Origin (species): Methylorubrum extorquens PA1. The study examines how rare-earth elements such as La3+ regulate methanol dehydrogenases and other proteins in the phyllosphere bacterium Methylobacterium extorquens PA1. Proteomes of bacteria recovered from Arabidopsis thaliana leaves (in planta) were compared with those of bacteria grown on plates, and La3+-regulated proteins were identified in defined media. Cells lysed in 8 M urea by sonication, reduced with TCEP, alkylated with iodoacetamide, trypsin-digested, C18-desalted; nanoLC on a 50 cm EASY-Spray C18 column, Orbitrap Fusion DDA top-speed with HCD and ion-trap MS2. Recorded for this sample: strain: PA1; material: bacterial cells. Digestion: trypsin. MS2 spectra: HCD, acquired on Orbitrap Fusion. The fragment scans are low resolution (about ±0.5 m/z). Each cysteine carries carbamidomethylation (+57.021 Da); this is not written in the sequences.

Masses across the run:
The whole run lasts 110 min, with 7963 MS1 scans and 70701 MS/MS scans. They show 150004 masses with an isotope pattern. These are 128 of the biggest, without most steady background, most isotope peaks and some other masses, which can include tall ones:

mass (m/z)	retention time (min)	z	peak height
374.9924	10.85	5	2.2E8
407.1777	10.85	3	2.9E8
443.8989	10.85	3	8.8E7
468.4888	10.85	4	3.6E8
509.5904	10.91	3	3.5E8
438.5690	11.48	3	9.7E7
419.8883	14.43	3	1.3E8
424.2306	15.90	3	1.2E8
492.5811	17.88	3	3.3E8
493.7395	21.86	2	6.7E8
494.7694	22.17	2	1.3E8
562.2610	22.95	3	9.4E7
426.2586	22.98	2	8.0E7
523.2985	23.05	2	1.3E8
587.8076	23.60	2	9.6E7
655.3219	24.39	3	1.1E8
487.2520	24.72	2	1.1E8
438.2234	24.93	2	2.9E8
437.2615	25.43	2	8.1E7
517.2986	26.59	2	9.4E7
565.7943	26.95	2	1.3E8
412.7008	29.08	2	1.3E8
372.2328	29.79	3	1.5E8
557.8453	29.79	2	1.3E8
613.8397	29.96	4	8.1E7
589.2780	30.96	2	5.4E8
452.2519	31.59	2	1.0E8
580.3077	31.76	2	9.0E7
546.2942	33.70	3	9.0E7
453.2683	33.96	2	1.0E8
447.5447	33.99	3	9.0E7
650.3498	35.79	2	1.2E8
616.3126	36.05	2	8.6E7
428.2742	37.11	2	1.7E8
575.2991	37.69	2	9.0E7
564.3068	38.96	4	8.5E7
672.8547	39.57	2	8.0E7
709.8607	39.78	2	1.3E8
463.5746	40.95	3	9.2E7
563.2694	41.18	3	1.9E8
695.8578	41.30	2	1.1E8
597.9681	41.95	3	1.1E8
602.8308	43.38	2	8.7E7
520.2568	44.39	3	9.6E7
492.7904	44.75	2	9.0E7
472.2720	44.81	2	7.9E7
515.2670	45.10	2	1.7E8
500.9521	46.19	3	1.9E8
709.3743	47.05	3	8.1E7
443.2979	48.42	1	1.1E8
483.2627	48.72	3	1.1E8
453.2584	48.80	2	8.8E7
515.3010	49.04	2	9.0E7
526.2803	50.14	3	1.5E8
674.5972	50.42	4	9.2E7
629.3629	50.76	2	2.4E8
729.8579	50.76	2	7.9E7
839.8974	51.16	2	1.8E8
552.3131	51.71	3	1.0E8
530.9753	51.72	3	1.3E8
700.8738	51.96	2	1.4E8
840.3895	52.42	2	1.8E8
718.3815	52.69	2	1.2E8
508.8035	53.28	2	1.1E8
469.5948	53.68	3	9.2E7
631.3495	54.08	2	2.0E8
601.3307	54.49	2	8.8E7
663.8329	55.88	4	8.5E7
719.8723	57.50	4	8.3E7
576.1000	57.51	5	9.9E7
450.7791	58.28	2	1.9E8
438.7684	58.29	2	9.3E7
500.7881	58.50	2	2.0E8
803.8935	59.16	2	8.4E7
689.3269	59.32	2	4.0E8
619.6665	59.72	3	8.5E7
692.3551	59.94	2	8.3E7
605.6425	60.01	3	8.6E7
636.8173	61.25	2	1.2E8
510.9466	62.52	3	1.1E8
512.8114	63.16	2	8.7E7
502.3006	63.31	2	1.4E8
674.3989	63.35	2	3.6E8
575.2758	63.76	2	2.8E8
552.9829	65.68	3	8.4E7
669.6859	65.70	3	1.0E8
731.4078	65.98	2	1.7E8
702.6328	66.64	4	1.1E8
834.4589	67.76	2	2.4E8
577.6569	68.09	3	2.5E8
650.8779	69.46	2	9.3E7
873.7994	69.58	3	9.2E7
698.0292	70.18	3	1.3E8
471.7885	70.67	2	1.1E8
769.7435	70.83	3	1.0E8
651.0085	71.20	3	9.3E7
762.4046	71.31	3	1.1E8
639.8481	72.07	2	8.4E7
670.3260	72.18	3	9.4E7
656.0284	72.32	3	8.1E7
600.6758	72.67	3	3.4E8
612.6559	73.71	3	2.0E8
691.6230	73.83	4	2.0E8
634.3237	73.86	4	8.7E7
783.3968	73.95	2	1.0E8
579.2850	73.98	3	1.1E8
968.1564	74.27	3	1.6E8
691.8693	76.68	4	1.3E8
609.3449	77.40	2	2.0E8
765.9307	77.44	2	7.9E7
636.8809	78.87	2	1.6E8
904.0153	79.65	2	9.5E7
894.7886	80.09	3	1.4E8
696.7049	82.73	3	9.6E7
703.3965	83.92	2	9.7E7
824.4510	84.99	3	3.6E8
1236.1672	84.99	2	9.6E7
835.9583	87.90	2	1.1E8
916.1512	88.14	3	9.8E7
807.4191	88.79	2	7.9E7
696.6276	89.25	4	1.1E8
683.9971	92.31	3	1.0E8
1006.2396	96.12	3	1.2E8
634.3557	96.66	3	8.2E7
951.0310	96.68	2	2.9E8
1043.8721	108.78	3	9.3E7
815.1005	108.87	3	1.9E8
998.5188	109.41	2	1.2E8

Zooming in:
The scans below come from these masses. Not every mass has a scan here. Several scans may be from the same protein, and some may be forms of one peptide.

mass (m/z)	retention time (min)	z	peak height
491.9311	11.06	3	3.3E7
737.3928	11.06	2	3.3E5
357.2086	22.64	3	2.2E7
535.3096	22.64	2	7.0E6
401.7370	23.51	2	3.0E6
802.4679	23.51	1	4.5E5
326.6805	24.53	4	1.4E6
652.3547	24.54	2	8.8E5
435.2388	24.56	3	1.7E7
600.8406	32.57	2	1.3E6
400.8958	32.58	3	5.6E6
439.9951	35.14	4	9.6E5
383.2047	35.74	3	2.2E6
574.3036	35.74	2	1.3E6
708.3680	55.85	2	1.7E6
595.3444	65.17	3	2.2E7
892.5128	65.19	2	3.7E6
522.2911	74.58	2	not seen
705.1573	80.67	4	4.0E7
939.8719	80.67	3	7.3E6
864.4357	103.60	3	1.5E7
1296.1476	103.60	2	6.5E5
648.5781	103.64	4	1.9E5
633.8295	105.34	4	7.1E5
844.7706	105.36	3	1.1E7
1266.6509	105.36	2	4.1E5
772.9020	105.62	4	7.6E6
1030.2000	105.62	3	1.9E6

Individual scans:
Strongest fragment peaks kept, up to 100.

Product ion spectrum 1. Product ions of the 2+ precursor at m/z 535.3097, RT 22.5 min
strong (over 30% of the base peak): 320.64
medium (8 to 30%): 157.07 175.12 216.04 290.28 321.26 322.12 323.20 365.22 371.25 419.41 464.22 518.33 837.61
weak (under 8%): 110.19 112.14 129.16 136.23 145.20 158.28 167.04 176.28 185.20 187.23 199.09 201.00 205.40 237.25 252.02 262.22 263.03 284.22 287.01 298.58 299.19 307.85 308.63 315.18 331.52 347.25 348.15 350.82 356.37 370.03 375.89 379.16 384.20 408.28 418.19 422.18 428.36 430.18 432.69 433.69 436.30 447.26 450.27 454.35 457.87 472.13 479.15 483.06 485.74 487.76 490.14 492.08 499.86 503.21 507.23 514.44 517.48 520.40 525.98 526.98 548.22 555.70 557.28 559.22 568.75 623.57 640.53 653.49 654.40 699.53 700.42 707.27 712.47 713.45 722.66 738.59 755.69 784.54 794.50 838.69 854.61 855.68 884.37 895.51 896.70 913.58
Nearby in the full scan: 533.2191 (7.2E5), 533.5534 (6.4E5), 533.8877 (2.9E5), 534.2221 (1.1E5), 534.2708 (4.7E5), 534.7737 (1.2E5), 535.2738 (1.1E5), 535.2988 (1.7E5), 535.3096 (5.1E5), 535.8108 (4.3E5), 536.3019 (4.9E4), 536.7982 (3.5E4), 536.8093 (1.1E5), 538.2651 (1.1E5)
Sequence: SQVDIRPVR
Probability correct: 0.99
Protein: 30S ribosomal protein S1 (rpsA, A0A1S1P200, Methylorubrum extorquens)
Peak annotations: y5²⁺ (320.64), b2 (216.04), y1-H2O (157.07), y1 (175.12), y3 (371.25), y7-NH3 (837.61), b4 (430.18), y7-NH3 isotope (838.69), b2-NH3 (199.09), b8 (895.51), b3 (315.18)

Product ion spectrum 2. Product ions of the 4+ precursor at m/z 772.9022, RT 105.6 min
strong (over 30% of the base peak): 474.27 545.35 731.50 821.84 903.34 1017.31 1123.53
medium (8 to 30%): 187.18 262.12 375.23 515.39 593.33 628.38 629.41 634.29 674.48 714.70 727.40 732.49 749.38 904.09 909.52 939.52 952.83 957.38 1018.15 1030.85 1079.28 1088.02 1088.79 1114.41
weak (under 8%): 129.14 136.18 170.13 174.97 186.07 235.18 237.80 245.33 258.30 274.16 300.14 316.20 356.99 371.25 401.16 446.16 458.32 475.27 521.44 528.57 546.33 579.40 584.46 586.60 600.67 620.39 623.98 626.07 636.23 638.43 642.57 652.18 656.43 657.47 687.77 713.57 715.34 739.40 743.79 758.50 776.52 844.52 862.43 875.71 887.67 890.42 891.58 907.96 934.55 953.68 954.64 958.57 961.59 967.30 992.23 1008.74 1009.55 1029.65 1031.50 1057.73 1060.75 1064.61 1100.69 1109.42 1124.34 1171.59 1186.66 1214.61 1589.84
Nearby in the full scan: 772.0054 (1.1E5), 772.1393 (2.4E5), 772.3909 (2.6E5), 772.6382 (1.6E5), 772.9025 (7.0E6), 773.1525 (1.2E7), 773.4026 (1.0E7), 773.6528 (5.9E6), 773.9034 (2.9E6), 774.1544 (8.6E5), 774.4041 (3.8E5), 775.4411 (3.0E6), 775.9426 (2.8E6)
Sequence: EGELKVGDEVEVYVDRIENALGEAVISR
Probability correct: 0.99
Protein: 30S ribosomal protein S1 (rpsA, A0A1S1P200, Methylorubrum extorquens)
Peak annotations: y7 (731.50), y16²⁺ (903.34), b20²⁺ (1123.53), y5 (545.35), y4 (474.27), y15²⁺ (821.84), y18²⁺ (1017.31), y17²⁺ (952.83), y3 (375.23), b9 (957.38), y6 (674.48), b20³⁺ (749.38), y7 isotope (732.49), b11²⁺ (593.33), b9-H2O (939.52), b18²⁺ (1030.85), b19²⁺ (1088.02), y13²⁺ (714.70), a6 (628.38), y2 (262.12), y10²⁺ or y14³⁺ (515.39), b2 (187.18), b20-H2O²⁺ or b20-NH3²⁺ (1114.41), b16²⁺ (909.52), y5 isotope (546.33), y10 (1029.65), immonium Y (136.18), b3 (316.20), b9 isotope (958.57), y4 isotope (475.27), y1 (174.97), y8 (844.52)

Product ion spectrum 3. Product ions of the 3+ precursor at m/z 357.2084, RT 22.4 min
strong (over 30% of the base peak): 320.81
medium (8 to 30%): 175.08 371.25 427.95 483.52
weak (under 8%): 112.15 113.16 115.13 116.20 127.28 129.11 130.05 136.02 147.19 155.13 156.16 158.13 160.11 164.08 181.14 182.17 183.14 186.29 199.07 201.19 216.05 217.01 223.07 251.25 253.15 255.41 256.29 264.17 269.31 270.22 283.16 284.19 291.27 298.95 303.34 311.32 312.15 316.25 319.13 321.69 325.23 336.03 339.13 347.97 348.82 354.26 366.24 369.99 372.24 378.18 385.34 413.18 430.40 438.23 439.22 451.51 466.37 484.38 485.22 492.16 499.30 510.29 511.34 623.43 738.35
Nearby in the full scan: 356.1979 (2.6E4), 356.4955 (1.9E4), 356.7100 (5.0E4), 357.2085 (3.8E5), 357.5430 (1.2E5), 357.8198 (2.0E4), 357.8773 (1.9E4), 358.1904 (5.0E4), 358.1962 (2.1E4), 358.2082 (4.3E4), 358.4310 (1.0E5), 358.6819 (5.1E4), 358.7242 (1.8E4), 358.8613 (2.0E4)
The same neutral mass as scan 1, in a different charge state and at about the same time. Recurring here: that scan's b2, y1, y3 and y5²⁺.
Sequence: SQVDIRPVR
Probability correct: 0.99
Protein: 30S ribosomal protein S1 (rpsA, A0A1S1P200, Methylorubrum extorquens)
Peak annotations: y5²⁺ (320.81), y7²⁺ (427.95), y3 (371.25), y1 (175.08), b2 (216.05), y4-NH3 (510.29), y6²⁺ (378.18), y4²⁺ (264.17), y4-NH3 isotope (511.34)

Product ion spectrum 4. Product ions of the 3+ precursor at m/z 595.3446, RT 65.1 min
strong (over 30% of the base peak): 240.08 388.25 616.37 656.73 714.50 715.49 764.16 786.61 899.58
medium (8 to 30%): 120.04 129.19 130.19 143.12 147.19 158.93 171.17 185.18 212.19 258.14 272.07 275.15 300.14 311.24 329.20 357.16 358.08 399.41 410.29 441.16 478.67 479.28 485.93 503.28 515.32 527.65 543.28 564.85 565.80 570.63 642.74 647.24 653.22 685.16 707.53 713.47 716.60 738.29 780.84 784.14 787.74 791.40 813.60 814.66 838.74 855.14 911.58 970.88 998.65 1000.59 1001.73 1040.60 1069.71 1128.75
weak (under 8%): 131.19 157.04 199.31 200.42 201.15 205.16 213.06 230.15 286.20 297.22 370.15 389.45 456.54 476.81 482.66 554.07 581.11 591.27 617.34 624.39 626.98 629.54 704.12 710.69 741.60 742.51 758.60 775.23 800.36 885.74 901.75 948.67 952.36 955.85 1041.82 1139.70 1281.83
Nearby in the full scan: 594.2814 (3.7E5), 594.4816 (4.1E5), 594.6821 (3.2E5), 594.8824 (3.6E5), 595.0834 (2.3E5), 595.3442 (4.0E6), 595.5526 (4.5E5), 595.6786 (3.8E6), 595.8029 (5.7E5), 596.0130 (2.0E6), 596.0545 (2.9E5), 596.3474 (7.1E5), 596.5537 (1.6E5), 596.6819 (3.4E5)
Sequence: GTVVGIEKDVAVIDIGAK
Probability correct: 0.99
Protein: 30S ribosomal protein S1 (rpsA, A0A1S1P200, Methylorubrum extorquens)
Peak annotations: y14²⁺ (714.50), y6 (616.37), b3-H2O (240.08), y4 (388.25), y7 (715.49), y15²⁺ (764.16), b9 (899.58), y8 (786.61), y5 (503.28), b3 (258.14), y3 (275.15), y10 (1000.59), y17-H2O²⁺ (855.14), b11 (1069.71), y10 isotope (1001.73), y8 isotope (787.74), y16²⁺ (813.60), y1 (147.19), b4 (357.16), y7 isotope (716.60), b16²⁺ (784.14), y11²⁺ (564.85), b10 (998.65), y11 (1128.75), y12²⁺ (629.54), a3 (230.15), y6 isotope (617.34), y4 isotope (389.45), y2-NH3 (201.15), b13 (1281.83)

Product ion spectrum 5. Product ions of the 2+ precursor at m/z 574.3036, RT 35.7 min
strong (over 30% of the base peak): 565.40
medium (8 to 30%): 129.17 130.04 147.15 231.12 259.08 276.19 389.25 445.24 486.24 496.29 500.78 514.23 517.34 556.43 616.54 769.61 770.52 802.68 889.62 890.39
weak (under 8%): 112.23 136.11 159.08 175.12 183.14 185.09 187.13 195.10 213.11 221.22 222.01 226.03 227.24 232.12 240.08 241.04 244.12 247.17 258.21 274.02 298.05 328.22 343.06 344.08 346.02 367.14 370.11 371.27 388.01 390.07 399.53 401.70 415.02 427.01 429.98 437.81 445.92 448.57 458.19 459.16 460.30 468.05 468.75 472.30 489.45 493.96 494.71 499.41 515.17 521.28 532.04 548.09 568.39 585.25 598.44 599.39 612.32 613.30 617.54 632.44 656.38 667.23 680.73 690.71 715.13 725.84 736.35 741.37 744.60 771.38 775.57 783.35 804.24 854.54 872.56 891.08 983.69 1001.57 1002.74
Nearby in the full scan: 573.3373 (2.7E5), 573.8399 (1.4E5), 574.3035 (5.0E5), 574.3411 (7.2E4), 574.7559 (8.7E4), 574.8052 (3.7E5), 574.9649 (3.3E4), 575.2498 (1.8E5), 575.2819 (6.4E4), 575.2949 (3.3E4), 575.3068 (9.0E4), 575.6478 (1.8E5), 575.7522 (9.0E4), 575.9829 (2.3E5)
Sequence: EESWVKLEK
Probability correct: 0.99
Protein: 30S ribosomal protein S1 (rpsA, A0A1S1P200, Methylorubrum extorquens)
Peak annotations: prec-H2O²⁺ (565.40), y1-H2O (129.17), a2 (231.12), y5 (616.54), y1 (147.15), y4 (517.34), y7 (889.62), y6 (802.68), b4-H2O (514.23), y3 (389.25), y7²⁺ (445.24), y8-H2O²⁺ (500.78), y2 (276.19), b2 (259.08), b3-H2O (328.22), immonium W (159.08), y2-H2O (258.21), b2-H2O (241.04), b7-H2O (854.54), y4-H2O (499.41), b5-H2O (613.30), y3-H2O (371.27), y5 isotope (617.54), b4-H2O isotope (515.17), y5-H2O (598.44), y3 isotope (390.07), b6-H2O (741.37)

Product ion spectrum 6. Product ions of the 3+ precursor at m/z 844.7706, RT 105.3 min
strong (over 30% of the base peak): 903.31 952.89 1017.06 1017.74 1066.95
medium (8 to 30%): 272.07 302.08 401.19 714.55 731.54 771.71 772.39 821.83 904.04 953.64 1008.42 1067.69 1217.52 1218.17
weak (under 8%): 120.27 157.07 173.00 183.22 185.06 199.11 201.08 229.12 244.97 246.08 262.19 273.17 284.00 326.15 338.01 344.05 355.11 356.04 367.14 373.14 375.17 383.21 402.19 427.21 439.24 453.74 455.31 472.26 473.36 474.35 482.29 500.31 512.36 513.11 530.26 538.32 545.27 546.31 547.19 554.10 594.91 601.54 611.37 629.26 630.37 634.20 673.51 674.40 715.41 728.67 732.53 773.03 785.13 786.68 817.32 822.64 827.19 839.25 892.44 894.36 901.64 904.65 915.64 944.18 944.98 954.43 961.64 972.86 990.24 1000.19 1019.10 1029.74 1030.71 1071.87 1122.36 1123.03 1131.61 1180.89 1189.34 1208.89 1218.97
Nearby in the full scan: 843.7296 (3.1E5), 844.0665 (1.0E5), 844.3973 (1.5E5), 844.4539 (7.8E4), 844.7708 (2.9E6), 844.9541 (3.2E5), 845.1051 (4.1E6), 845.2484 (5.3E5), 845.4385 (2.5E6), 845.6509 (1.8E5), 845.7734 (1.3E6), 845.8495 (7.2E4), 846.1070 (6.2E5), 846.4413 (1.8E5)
Compared with scan 2, the neutral mass is about 556.29 Da lighter. The peaks in common include scan 2's y5, y6, y7, y13²⁺, y15²⁺, y16²⁺, y17²⁺ and y18²⁺. Shifted by that mass: scan 2's b9 to 401.19 (b4 here).
Sequence: VGDEVEVYVDRIENALGEAVISR
Probability correct: 0.99
Protein: 30S ribosomal protein S1 (rpsA, A0A1S1P200, Methylorubrum extorquens)
Peak annotations: y16²⁺ (903.31), y17²⁺ (952.89), y18²⁺ (1017.06), y19²⁺ (1066.95), b4 (401.19), y15²⁺ (821.83), y7 (731.54), b3 (272.07), y22²⁺ (1217.52), y13²⁺ (714.55), y14²⁺ (772.39), y18-H2O²⁺ or y18-NH3²⁺ (1008.42), b6 (629.26), b5 (500.31), y5 (545.27), b4-H2O (383.21), y7 isotope (732.53), y2 (262.19), y4 (474.35), y6 (674.40), y9 (915.64), b4 isotope (402.19), b6 isotope (630.37), y3 (375.17), y5 isotope (546.31), b5-H2O (482.29)

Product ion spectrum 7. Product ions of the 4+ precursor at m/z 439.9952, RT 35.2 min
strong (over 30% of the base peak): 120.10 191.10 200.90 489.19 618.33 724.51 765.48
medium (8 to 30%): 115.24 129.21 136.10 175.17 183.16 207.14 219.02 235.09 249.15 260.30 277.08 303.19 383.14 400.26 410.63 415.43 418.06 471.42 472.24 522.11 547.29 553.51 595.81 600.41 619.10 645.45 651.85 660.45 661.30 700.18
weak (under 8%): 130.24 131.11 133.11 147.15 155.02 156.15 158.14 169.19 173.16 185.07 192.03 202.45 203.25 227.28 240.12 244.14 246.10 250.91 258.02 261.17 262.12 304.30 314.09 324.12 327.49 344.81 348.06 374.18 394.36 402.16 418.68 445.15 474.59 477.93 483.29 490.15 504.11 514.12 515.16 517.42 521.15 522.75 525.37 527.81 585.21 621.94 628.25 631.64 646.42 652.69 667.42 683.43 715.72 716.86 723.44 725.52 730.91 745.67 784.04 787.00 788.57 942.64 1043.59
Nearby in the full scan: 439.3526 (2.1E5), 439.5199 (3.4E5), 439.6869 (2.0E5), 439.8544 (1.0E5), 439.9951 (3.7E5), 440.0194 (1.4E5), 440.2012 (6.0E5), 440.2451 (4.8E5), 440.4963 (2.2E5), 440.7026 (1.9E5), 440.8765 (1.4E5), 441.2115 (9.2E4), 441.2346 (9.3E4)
Sequence: VPLKEFTGPGREGELK
Probability correct: 0.80
Protein: 30S ribosomal protein S1 (rpsA, A0A1S1P200, Methylorubrum extorquens), if the peptide is right
Peak annotations: immonium F (120.10), y13²⁺ (724.51), y1-H2O (129.21), y15³⁺ (553.51), y9²⁺ (472.24), y10²⁺ (522.11), y11²⁺ (595.81), y2 (260.30), y12²⁺ (660.45), y1 (147.15), y9 (942.64), a2 (169.19), y10 (1043.59), y7 (788.57)

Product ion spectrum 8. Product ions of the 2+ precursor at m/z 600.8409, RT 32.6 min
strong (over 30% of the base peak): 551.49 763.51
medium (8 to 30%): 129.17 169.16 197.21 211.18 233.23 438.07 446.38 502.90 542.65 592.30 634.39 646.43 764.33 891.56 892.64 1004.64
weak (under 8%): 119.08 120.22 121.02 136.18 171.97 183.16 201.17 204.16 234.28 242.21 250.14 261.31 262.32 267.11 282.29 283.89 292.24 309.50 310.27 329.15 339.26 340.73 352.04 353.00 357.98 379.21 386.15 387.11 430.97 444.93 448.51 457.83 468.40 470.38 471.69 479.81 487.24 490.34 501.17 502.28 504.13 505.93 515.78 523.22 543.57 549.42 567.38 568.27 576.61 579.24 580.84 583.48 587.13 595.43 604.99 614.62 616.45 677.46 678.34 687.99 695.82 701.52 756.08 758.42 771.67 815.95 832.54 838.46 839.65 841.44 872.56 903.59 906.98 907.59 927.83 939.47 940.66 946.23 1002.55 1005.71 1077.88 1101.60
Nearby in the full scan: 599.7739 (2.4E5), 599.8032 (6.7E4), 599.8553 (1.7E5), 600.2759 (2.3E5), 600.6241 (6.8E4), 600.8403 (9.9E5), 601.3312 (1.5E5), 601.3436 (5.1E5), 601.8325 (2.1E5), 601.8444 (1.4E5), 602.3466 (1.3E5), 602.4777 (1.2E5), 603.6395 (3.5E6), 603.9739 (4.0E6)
Sequence: VPLKEFTGPGR
Probability correct: 0.99
Protein: 30S ribosomal protein S1 (rpsA, A0A1S1P200, Methylorubrum extorquens)
Peak annotations: y10²⁺ (551.49), y7 (763.51), y8²⁺ (446.38), y6 (634.39), y8 (891.56), y9 (1004.64), b2 (197.21), a2 (169.16), y7 isotope (764.33), y8 isotope (892.64), y9²⁺ (502.90), b3 (310.27), y5 (487.24), b5 (567.38), y9 isotope (1005.71), y5-NH3 (470.38), b3-H2O (292.24), b5-H2O (549.42), a3 (282.29), immonium F (120.22), b5 isotope (568.27), y3 (329.15), y6-H2O (616.45), y10 (1101.60), b8 (872.56)

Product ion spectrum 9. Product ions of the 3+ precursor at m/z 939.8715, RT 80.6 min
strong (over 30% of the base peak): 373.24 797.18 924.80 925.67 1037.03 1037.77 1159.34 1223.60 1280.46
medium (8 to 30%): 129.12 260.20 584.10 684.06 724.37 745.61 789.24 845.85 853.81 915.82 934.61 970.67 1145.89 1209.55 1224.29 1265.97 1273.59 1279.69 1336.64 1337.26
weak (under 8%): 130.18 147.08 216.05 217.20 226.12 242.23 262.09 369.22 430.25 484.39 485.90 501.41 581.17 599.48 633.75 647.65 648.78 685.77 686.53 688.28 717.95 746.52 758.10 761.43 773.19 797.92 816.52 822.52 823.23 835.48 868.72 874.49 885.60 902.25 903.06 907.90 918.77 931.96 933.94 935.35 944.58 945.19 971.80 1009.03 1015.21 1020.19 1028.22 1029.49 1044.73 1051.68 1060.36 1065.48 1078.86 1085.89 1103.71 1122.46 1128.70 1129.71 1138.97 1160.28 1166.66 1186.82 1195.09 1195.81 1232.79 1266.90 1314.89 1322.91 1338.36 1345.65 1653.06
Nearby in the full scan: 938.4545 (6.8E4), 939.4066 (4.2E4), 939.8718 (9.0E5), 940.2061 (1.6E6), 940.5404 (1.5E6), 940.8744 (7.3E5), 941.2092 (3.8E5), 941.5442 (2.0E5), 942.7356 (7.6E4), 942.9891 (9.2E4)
Sequence: SQVDIRPVRDVTPLLGTPQPFQILK
Probability correct: 0.99
Protein: 30S ribosomal protein S1 (rpsA, A0A1S1P200, Methylorubrum extorquens)
Peak annotations: y21³⁺ (797.18), b19²⁺ (1037.03), b22²⁺ (1223.60), b17²⁺ (924.80), b21²⁺ (1159.34), y3 (373.24), b24²⁺ (1336.64), b11 (1265.97), b15²⁺ (845.85), b23²⁺ (1279.69), b14²⁺ (789.24), y2 (260.20), b10²⁺ (584.10), b23³⁺ (853.81), y6 (745.61), y8 (970.67), b12²⁺ (684.06), b17-H2O²⁺ (915.82), b20³⁺ or b13-NH3²⁺ (724.37), y1-H2O (129.12), y1 (147.08), b9 (1051.68), b11 isotope (1266.90), y10 (1128.70), b10 (1166.66), y10 isotope (1129.71), y19²⁺ (1060.36), y8 isotope (971.80), y4 (501.41), y6 isotope (746.52), b2 (216.05), y4-NH3 (484.39), b4 (430.25), b20²⁺ (1085.89)

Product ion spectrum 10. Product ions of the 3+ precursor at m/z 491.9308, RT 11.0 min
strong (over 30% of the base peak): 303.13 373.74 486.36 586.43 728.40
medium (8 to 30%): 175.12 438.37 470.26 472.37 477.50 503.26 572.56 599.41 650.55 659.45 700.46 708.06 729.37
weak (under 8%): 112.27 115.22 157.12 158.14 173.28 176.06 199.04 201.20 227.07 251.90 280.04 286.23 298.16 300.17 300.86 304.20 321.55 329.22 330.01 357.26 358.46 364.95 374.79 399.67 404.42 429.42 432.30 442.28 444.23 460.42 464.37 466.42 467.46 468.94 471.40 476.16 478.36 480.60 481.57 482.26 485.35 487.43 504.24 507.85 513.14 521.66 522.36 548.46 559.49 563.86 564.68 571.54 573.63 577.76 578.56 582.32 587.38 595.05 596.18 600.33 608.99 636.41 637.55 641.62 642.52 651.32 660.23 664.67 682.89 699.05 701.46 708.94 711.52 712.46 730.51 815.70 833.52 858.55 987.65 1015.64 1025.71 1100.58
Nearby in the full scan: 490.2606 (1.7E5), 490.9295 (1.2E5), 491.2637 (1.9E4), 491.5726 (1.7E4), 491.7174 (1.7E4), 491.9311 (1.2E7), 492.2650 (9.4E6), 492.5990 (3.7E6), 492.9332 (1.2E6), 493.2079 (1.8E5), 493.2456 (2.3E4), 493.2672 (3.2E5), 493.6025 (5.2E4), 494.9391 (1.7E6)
Sequence: RTVLEESRAEQR
Probability correct: 0.99
Protein: 30S ribosomal protein S1 (rpsA, A0A1S1P200, Methylorubrum extorquens)
Peak annotations: y6²⁺ (373.74), b10²⁺ (586.43), y2 (303.13), b6 (728.40), y5 or y11²⁺ (659.45), y7²⁺ (438.37), b11²⁺ or y11-H2O²⁺ (650.55), b5 (599.41), b6 isotope (729.37), y1 (175.12), y4 (503.26), b8-H2O²⁺ (477.50), b4 (470.26), b3 (357.26), y10²⁺ (608.99), y1-H2O (157.12), b5 isotope (600.33), y9²⁺ (559.49), y3 (432.30), b4 isotope (471.40), b5-NH3 (582.32), y4 isotope (504.24)

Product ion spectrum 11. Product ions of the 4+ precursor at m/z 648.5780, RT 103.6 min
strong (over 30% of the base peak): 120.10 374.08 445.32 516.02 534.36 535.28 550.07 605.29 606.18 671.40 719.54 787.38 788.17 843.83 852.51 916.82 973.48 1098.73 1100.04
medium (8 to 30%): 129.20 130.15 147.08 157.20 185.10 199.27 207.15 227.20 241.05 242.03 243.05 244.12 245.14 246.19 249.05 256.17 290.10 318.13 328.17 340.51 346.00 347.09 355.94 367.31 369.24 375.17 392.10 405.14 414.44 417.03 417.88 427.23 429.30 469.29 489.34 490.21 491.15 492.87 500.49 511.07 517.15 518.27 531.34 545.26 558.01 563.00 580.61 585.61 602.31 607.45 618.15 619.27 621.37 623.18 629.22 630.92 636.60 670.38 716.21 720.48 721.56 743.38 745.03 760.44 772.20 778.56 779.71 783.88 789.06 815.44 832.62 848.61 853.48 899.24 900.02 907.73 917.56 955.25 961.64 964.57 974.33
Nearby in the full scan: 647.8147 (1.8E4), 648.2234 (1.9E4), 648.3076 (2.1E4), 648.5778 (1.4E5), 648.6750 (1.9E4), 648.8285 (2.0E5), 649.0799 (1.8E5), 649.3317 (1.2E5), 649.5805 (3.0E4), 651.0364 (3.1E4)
Sequence: EDFAALLEESFLQHEITEGSVVK
Probability correct: 0.99
Protein: 30S ribosomal protein S1 (rpsA, A0A1S1P200, Methylorubrum extorquens)
Peak annotations: y14²⁺ (787.38), immonium F (120.10), y16²⁺ (916.82), y10²⁺ (550.07), b4-H2O or b8²⁺ (445.32), y10 (1098.73), y7 (719.54), y17²⁺ (973.48), b5 (534.36), y1 (147.08), y1-H2O (129.20), y8 (832.62), b2-H2O (227.20), y7 isotope (720.48), y12²⁺ (670.38), y2 (246.19), y9 (961.64), y5 (489.34), b7 (760.44)

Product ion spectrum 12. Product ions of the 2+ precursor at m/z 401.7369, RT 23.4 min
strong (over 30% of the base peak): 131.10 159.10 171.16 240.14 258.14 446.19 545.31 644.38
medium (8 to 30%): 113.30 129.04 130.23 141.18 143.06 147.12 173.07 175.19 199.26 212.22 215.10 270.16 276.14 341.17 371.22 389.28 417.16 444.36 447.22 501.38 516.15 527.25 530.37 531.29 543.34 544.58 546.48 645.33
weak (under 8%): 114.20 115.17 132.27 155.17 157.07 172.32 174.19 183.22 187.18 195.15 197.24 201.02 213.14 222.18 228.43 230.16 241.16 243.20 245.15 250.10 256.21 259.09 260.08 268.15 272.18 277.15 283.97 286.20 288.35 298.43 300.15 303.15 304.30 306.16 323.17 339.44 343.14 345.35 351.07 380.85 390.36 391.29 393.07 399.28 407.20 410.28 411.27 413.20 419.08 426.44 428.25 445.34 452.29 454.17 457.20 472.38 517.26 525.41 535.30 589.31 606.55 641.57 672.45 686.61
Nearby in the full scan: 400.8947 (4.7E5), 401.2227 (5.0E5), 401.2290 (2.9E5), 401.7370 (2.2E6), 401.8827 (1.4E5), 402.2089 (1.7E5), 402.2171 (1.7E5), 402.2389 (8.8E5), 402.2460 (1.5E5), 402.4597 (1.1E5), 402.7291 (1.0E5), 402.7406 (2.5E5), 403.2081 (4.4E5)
Sequence: GTVVGIEK
Probability correct: 0.99
Protein: 30S ribosomal protein S1 (rpsA, A0A1S1P200, Methylorubrum extorquens)
Peak annotations: y5 (545.31), y4 (446.19), b3-H2O (240.14), a2 (131.10), b2 (159.10), b3 (258.14), y6 (644.38), y2 (276.14), y1-H2O (129.04), y4 isotope (447.22), y1 (147.12), y5 isotope (546.48), y6 isotope (645.33), y3-H2O (371.22), b6 (527.25), y3 (389.28), y4-H2O (428.25), a3 (230.16)

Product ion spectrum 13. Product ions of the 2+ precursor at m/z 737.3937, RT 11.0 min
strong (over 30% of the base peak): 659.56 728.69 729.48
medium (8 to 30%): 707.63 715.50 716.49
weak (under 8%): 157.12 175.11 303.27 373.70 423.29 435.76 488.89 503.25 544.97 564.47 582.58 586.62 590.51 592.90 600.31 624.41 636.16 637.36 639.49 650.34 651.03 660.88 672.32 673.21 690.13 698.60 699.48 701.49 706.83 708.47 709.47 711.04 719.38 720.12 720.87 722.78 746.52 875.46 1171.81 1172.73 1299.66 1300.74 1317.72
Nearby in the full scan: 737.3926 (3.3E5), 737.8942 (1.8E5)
Sequence: RTVLEESRAEQR
Probability correct: 0.99
Protein: 30S ribosomal protein S1 (rpsA, A0A1S1P200, Methylorubrum extorquens)
Peak annotations: prec-H2O²⁺ (728.69), y5 or y11²⁺ (659.56), y2 (303.27), y1 (175.11), y11 (1317.72), b10 (1171.81), y1-H2O (157.12), y6 (746.52), y7 (875.46), b10 isotope (1172.73)

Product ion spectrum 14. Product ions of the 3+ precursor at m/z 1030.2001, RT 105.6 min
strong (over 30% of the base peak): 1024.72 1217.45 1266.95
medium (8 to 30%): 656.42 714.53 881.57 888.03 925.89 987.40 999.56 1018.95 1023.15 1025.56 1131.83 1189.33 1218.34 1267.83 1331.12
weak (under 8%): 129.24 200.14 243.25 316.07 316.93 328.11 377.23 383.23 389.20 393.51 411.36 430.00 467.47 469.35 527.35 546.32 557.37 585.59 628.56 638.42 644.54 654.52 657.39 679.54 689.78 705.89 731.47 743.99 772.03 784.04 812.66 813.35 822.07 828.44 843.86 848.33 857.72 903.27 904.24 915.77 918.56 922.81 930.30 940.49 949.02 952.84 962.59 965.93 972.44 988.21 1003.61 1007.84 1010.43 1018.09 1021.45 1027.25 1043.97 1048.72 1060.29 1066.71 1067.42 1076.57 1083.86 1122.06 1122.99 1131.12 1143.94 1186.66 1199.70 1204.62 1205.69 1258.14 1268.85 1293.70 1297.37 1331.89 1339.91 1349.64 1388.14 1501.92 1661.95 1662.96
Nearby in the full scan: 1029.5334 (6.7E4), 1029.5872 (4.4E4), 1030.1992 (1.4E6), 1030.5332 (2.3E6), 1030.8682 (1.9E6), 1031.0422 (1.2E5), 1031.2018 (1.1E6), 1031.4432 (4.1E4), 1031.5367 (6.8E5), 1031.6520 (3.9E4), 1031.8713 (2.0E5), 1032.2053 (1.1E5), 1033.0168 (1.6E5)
Relative to scan 6, this peptide measures about 556.29 Da heavier. Recurring here: scan 6's y7, y14²⁺, y19²⁺ and y22²⁺. Shifted by that mass: scan 6's b3 to 828.44 (b8 here).
Sequence: EGELKVGDEVEVYVDRIENALGEAVISR
Probability correct: 0.99
Protein: 30S ribosomal protein S1 (rpsA, A0A1S1P200, Methylorubrum extorquens)
Peak annotations: y22²⁺ (1217.45), y23²⁺ (1266.95), y24²⁺ (1331.12), y13²⁺ or y7-NH3 (714.53), y27³⁺ (987.40), b6 (656.42), y24-H2O³⁺ (881.57), b3 (316.07), b8 (828.44), y19²⁺ (1066.71), y7 (731.47), b9-NH3 (940.49), y20²⁺ (1131.12), y5-H2O (527.35), y14²⁺ (772.03), b5 (557.37), b15 isotope (1662.96), b15 (1661.95)

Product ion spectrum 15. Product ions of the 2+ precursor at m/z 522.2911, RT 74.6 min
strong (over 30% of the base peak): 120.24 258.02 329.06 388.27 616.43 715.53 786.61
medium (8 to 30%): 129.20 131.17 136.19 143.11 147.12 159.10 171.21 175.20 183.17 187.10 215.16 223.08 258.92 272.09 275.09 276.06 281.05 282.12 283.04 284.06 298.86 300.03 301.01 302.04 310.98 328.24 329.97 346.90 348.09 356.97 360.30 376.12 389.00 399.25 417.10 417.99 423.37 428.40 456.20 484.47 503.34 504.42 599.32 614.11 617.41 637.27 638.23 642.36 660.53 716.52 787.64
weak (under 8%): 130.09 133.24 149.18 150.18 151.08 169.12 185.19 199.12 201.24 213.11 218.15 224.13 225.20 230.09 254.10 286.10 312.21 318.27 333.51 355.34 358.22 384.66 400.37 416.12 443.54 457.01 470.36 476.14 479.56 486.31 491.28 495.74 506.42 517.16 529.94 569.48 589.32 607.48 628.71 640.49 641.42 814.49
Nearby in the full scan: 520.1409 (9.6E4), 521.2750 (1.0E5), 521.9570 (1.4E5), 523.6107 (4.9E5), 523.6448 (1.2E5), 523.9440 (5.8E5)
Relative to scan 4, the neutral mass is about 740.44 Da lighter. Recurring here: that scan's y1, y3, y4, y5, y6, y7 and y8. Moved by the same mass: scan 4's b9 to 159.10 (b1 here), b10 to 258.02 (b2 here), b11 to 329.06 (b3 here).
Sequence: (carb)-DVAVIDIGAK
Probability correct: 0.85
Protein: 30S ribosomal protein S1 (rpsA, A0A1S1P200, Methylorubrum extorquens)
Peak annotations: b2 (258.02), b3 (329.06), y6 (616.43), y8 (786.61), y7 (715.53), y4 (388.27), y3 (275.09), y5 (503.34), b1 (159.10), y8 isotope (787.64), y7 isotope (716.52), y6 isotope (617.41), b4 (428.40), y1-H2O (129.20), y1 (147.12), a1 (131.17), y5 isotope (504.42), a2 (230.09), y5-NH3 (486.31), y2 (218.15), y2-NH3 (201.24)

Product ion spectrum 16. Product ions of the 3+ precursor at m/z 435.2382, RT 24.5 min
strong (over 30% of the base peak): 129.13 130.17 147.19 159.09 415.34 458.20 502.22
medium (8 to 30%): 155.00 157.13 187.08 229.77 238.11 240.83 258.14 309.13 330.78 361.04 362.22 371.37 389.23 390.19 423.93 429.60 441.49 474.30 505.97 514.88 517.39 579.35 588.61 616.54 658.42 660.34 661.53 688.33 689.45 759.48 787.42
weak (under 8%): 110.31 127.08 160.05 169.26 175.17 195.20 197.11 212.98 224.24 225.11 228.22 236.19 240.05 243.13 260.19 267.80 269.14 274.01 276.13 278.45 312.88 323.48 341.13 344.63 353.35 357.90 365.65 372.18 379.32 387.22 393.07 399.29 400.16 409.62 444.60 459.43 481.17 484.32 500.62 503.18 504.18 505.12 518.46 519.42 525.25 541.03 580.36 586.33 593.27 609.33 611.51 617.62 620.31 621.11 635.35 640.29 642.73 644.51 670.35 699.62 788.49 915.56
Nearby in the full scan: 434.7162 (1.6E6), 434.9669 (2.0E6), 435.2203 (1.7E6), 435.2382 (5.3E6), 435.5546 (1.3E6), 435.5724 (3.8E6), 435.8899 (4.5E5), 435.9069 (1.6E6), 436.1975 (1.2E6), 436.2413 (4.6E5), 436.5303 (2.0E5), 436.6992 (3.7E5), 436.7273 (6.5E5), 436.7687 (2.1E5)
Compared with scan 5, this peptide measures about 156.10 Da heavier. Recurring here: that scan's y1, y2, y3, y4 and y5. Moved by the same mass: scan 5's b2 to 415.34 (b3 here).
Sequence: REESWVKLEK
Probability correct: 0.99
Protein: 30S ribosomal protein S1 (rpsA, A0A1S1P200, Methylorubrum extorquens)
Peak annotations: a1 or y1-H2O (129.13), b4 (502.22), immonium W (159.09), b3 (415.34), y1 (147.19), b7²⁺ (458.20), y4 (517.39), b5 (688.33), b8-H2O²⁺ (505.97), y5 (616.54), y3 (389.23), b6 (787.42), y3-H2O (371.37), b5 isotope (689.45), b8²⁺ (514.88), b9²⁺ (579.35), a2 or y2-H2O (258.14), prec-H2O³⁺ (429.60), y5²⁺ (309.13), a4 (474.30), y5 isotope (617.62), b6 isotope (788.49), a3 (387.22), b5-H2O (670.35), y4 isotope (518.46), b7 (915.56), b2-NH3 (269.14), y3-H2O isotope (372.18), b4 isotope (503.18), y2 (276.13)

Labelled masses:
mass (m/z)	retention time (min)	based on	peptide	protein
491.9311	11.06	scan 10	RTVLEESRAEQR	rpsA
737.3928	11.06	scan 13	RTVLEESRAEQR	rpsA
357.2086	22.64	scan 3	SQVDIRPVR	rpsA
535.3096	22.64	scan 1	SQVDIRPVR	rpsA
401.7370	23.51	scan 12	GTVVGIEK	rpsA
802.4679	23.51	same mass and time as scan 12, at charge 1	GTVVGIEK	rpsA
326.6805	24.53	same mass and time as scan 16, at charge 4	REESWVKLEK	rpsA
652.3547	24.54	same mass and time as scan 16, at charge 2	REESWVKLEK	rpsA
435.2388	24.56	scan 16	REESWVKLEK	rpsA
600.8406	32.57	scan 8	VPLKEFTGPGR	rpsA
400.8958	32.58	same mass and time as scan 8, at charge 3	VPLKEFTGPGR	rpsA
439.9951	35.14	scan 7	VPLKEFTGPGREGELK (uncertain)	rpsA, if the peptide is right
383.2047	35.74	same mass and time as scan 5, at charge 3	EESWVKLEK	rpsA
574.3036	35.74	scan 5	EESWVKLEK	rpsA
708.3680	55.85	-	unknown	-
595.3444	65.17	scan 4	GTVVGIEKDVAVIDIGAK	rpsA
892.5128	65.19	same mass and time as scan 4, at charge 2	GTVVGIEKDVAVIDIGAK	rpsA
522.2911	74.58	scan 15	(carb)-DVAVIDIGAK	rpsA
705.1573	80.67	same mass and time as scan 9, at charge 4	SQVDIRPVRDVTPLLGTPQPFQILK	rpsA
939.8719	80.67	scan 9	SQVDIRPVRDVTPLLGTPQPFQILK	rpsA
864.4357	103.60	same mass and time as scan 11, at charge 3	EDFAALLEESFLQHEITEGSVVK	rpsA
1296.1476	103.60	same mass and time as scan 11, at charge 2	EDFAALLEESFLQHEITEGSVVK	rpsA
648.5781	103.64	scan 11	EDFAALLEESFLQHEITEGSVVK	rpsA
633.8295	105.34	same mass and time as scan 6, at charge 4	VGDEVEVYVDRIENALGEAVISR	rpsA
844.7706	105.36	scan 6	VGDEVEVYVDRIENALGEAVISR	rpsA
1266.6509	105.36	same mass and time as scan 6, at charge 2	VGDEVEVYVDRIENALGEAVISR	rpsA
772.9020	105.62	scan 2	EGELKVGDEVEVYVDRIENALGEAVISR	rpsA
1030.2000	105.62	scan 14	EGELKVGDEVEVYVDRIENALGEAVISR	rpsA

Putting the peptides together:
- Scans 1, 2, 3, 4, 5, 6, 8, 9, 10, 11, 12, 13, 14, 15 and 16: 12 peptides of 30S ribosomal protein S1 (rpsA, A0A1S1P200, Methylorubrum extorquens). These scans cover residues 13-53, 58-96, 101-110, 144-168 and 181-192 of its 570 residues. Scan 7 may belong here too.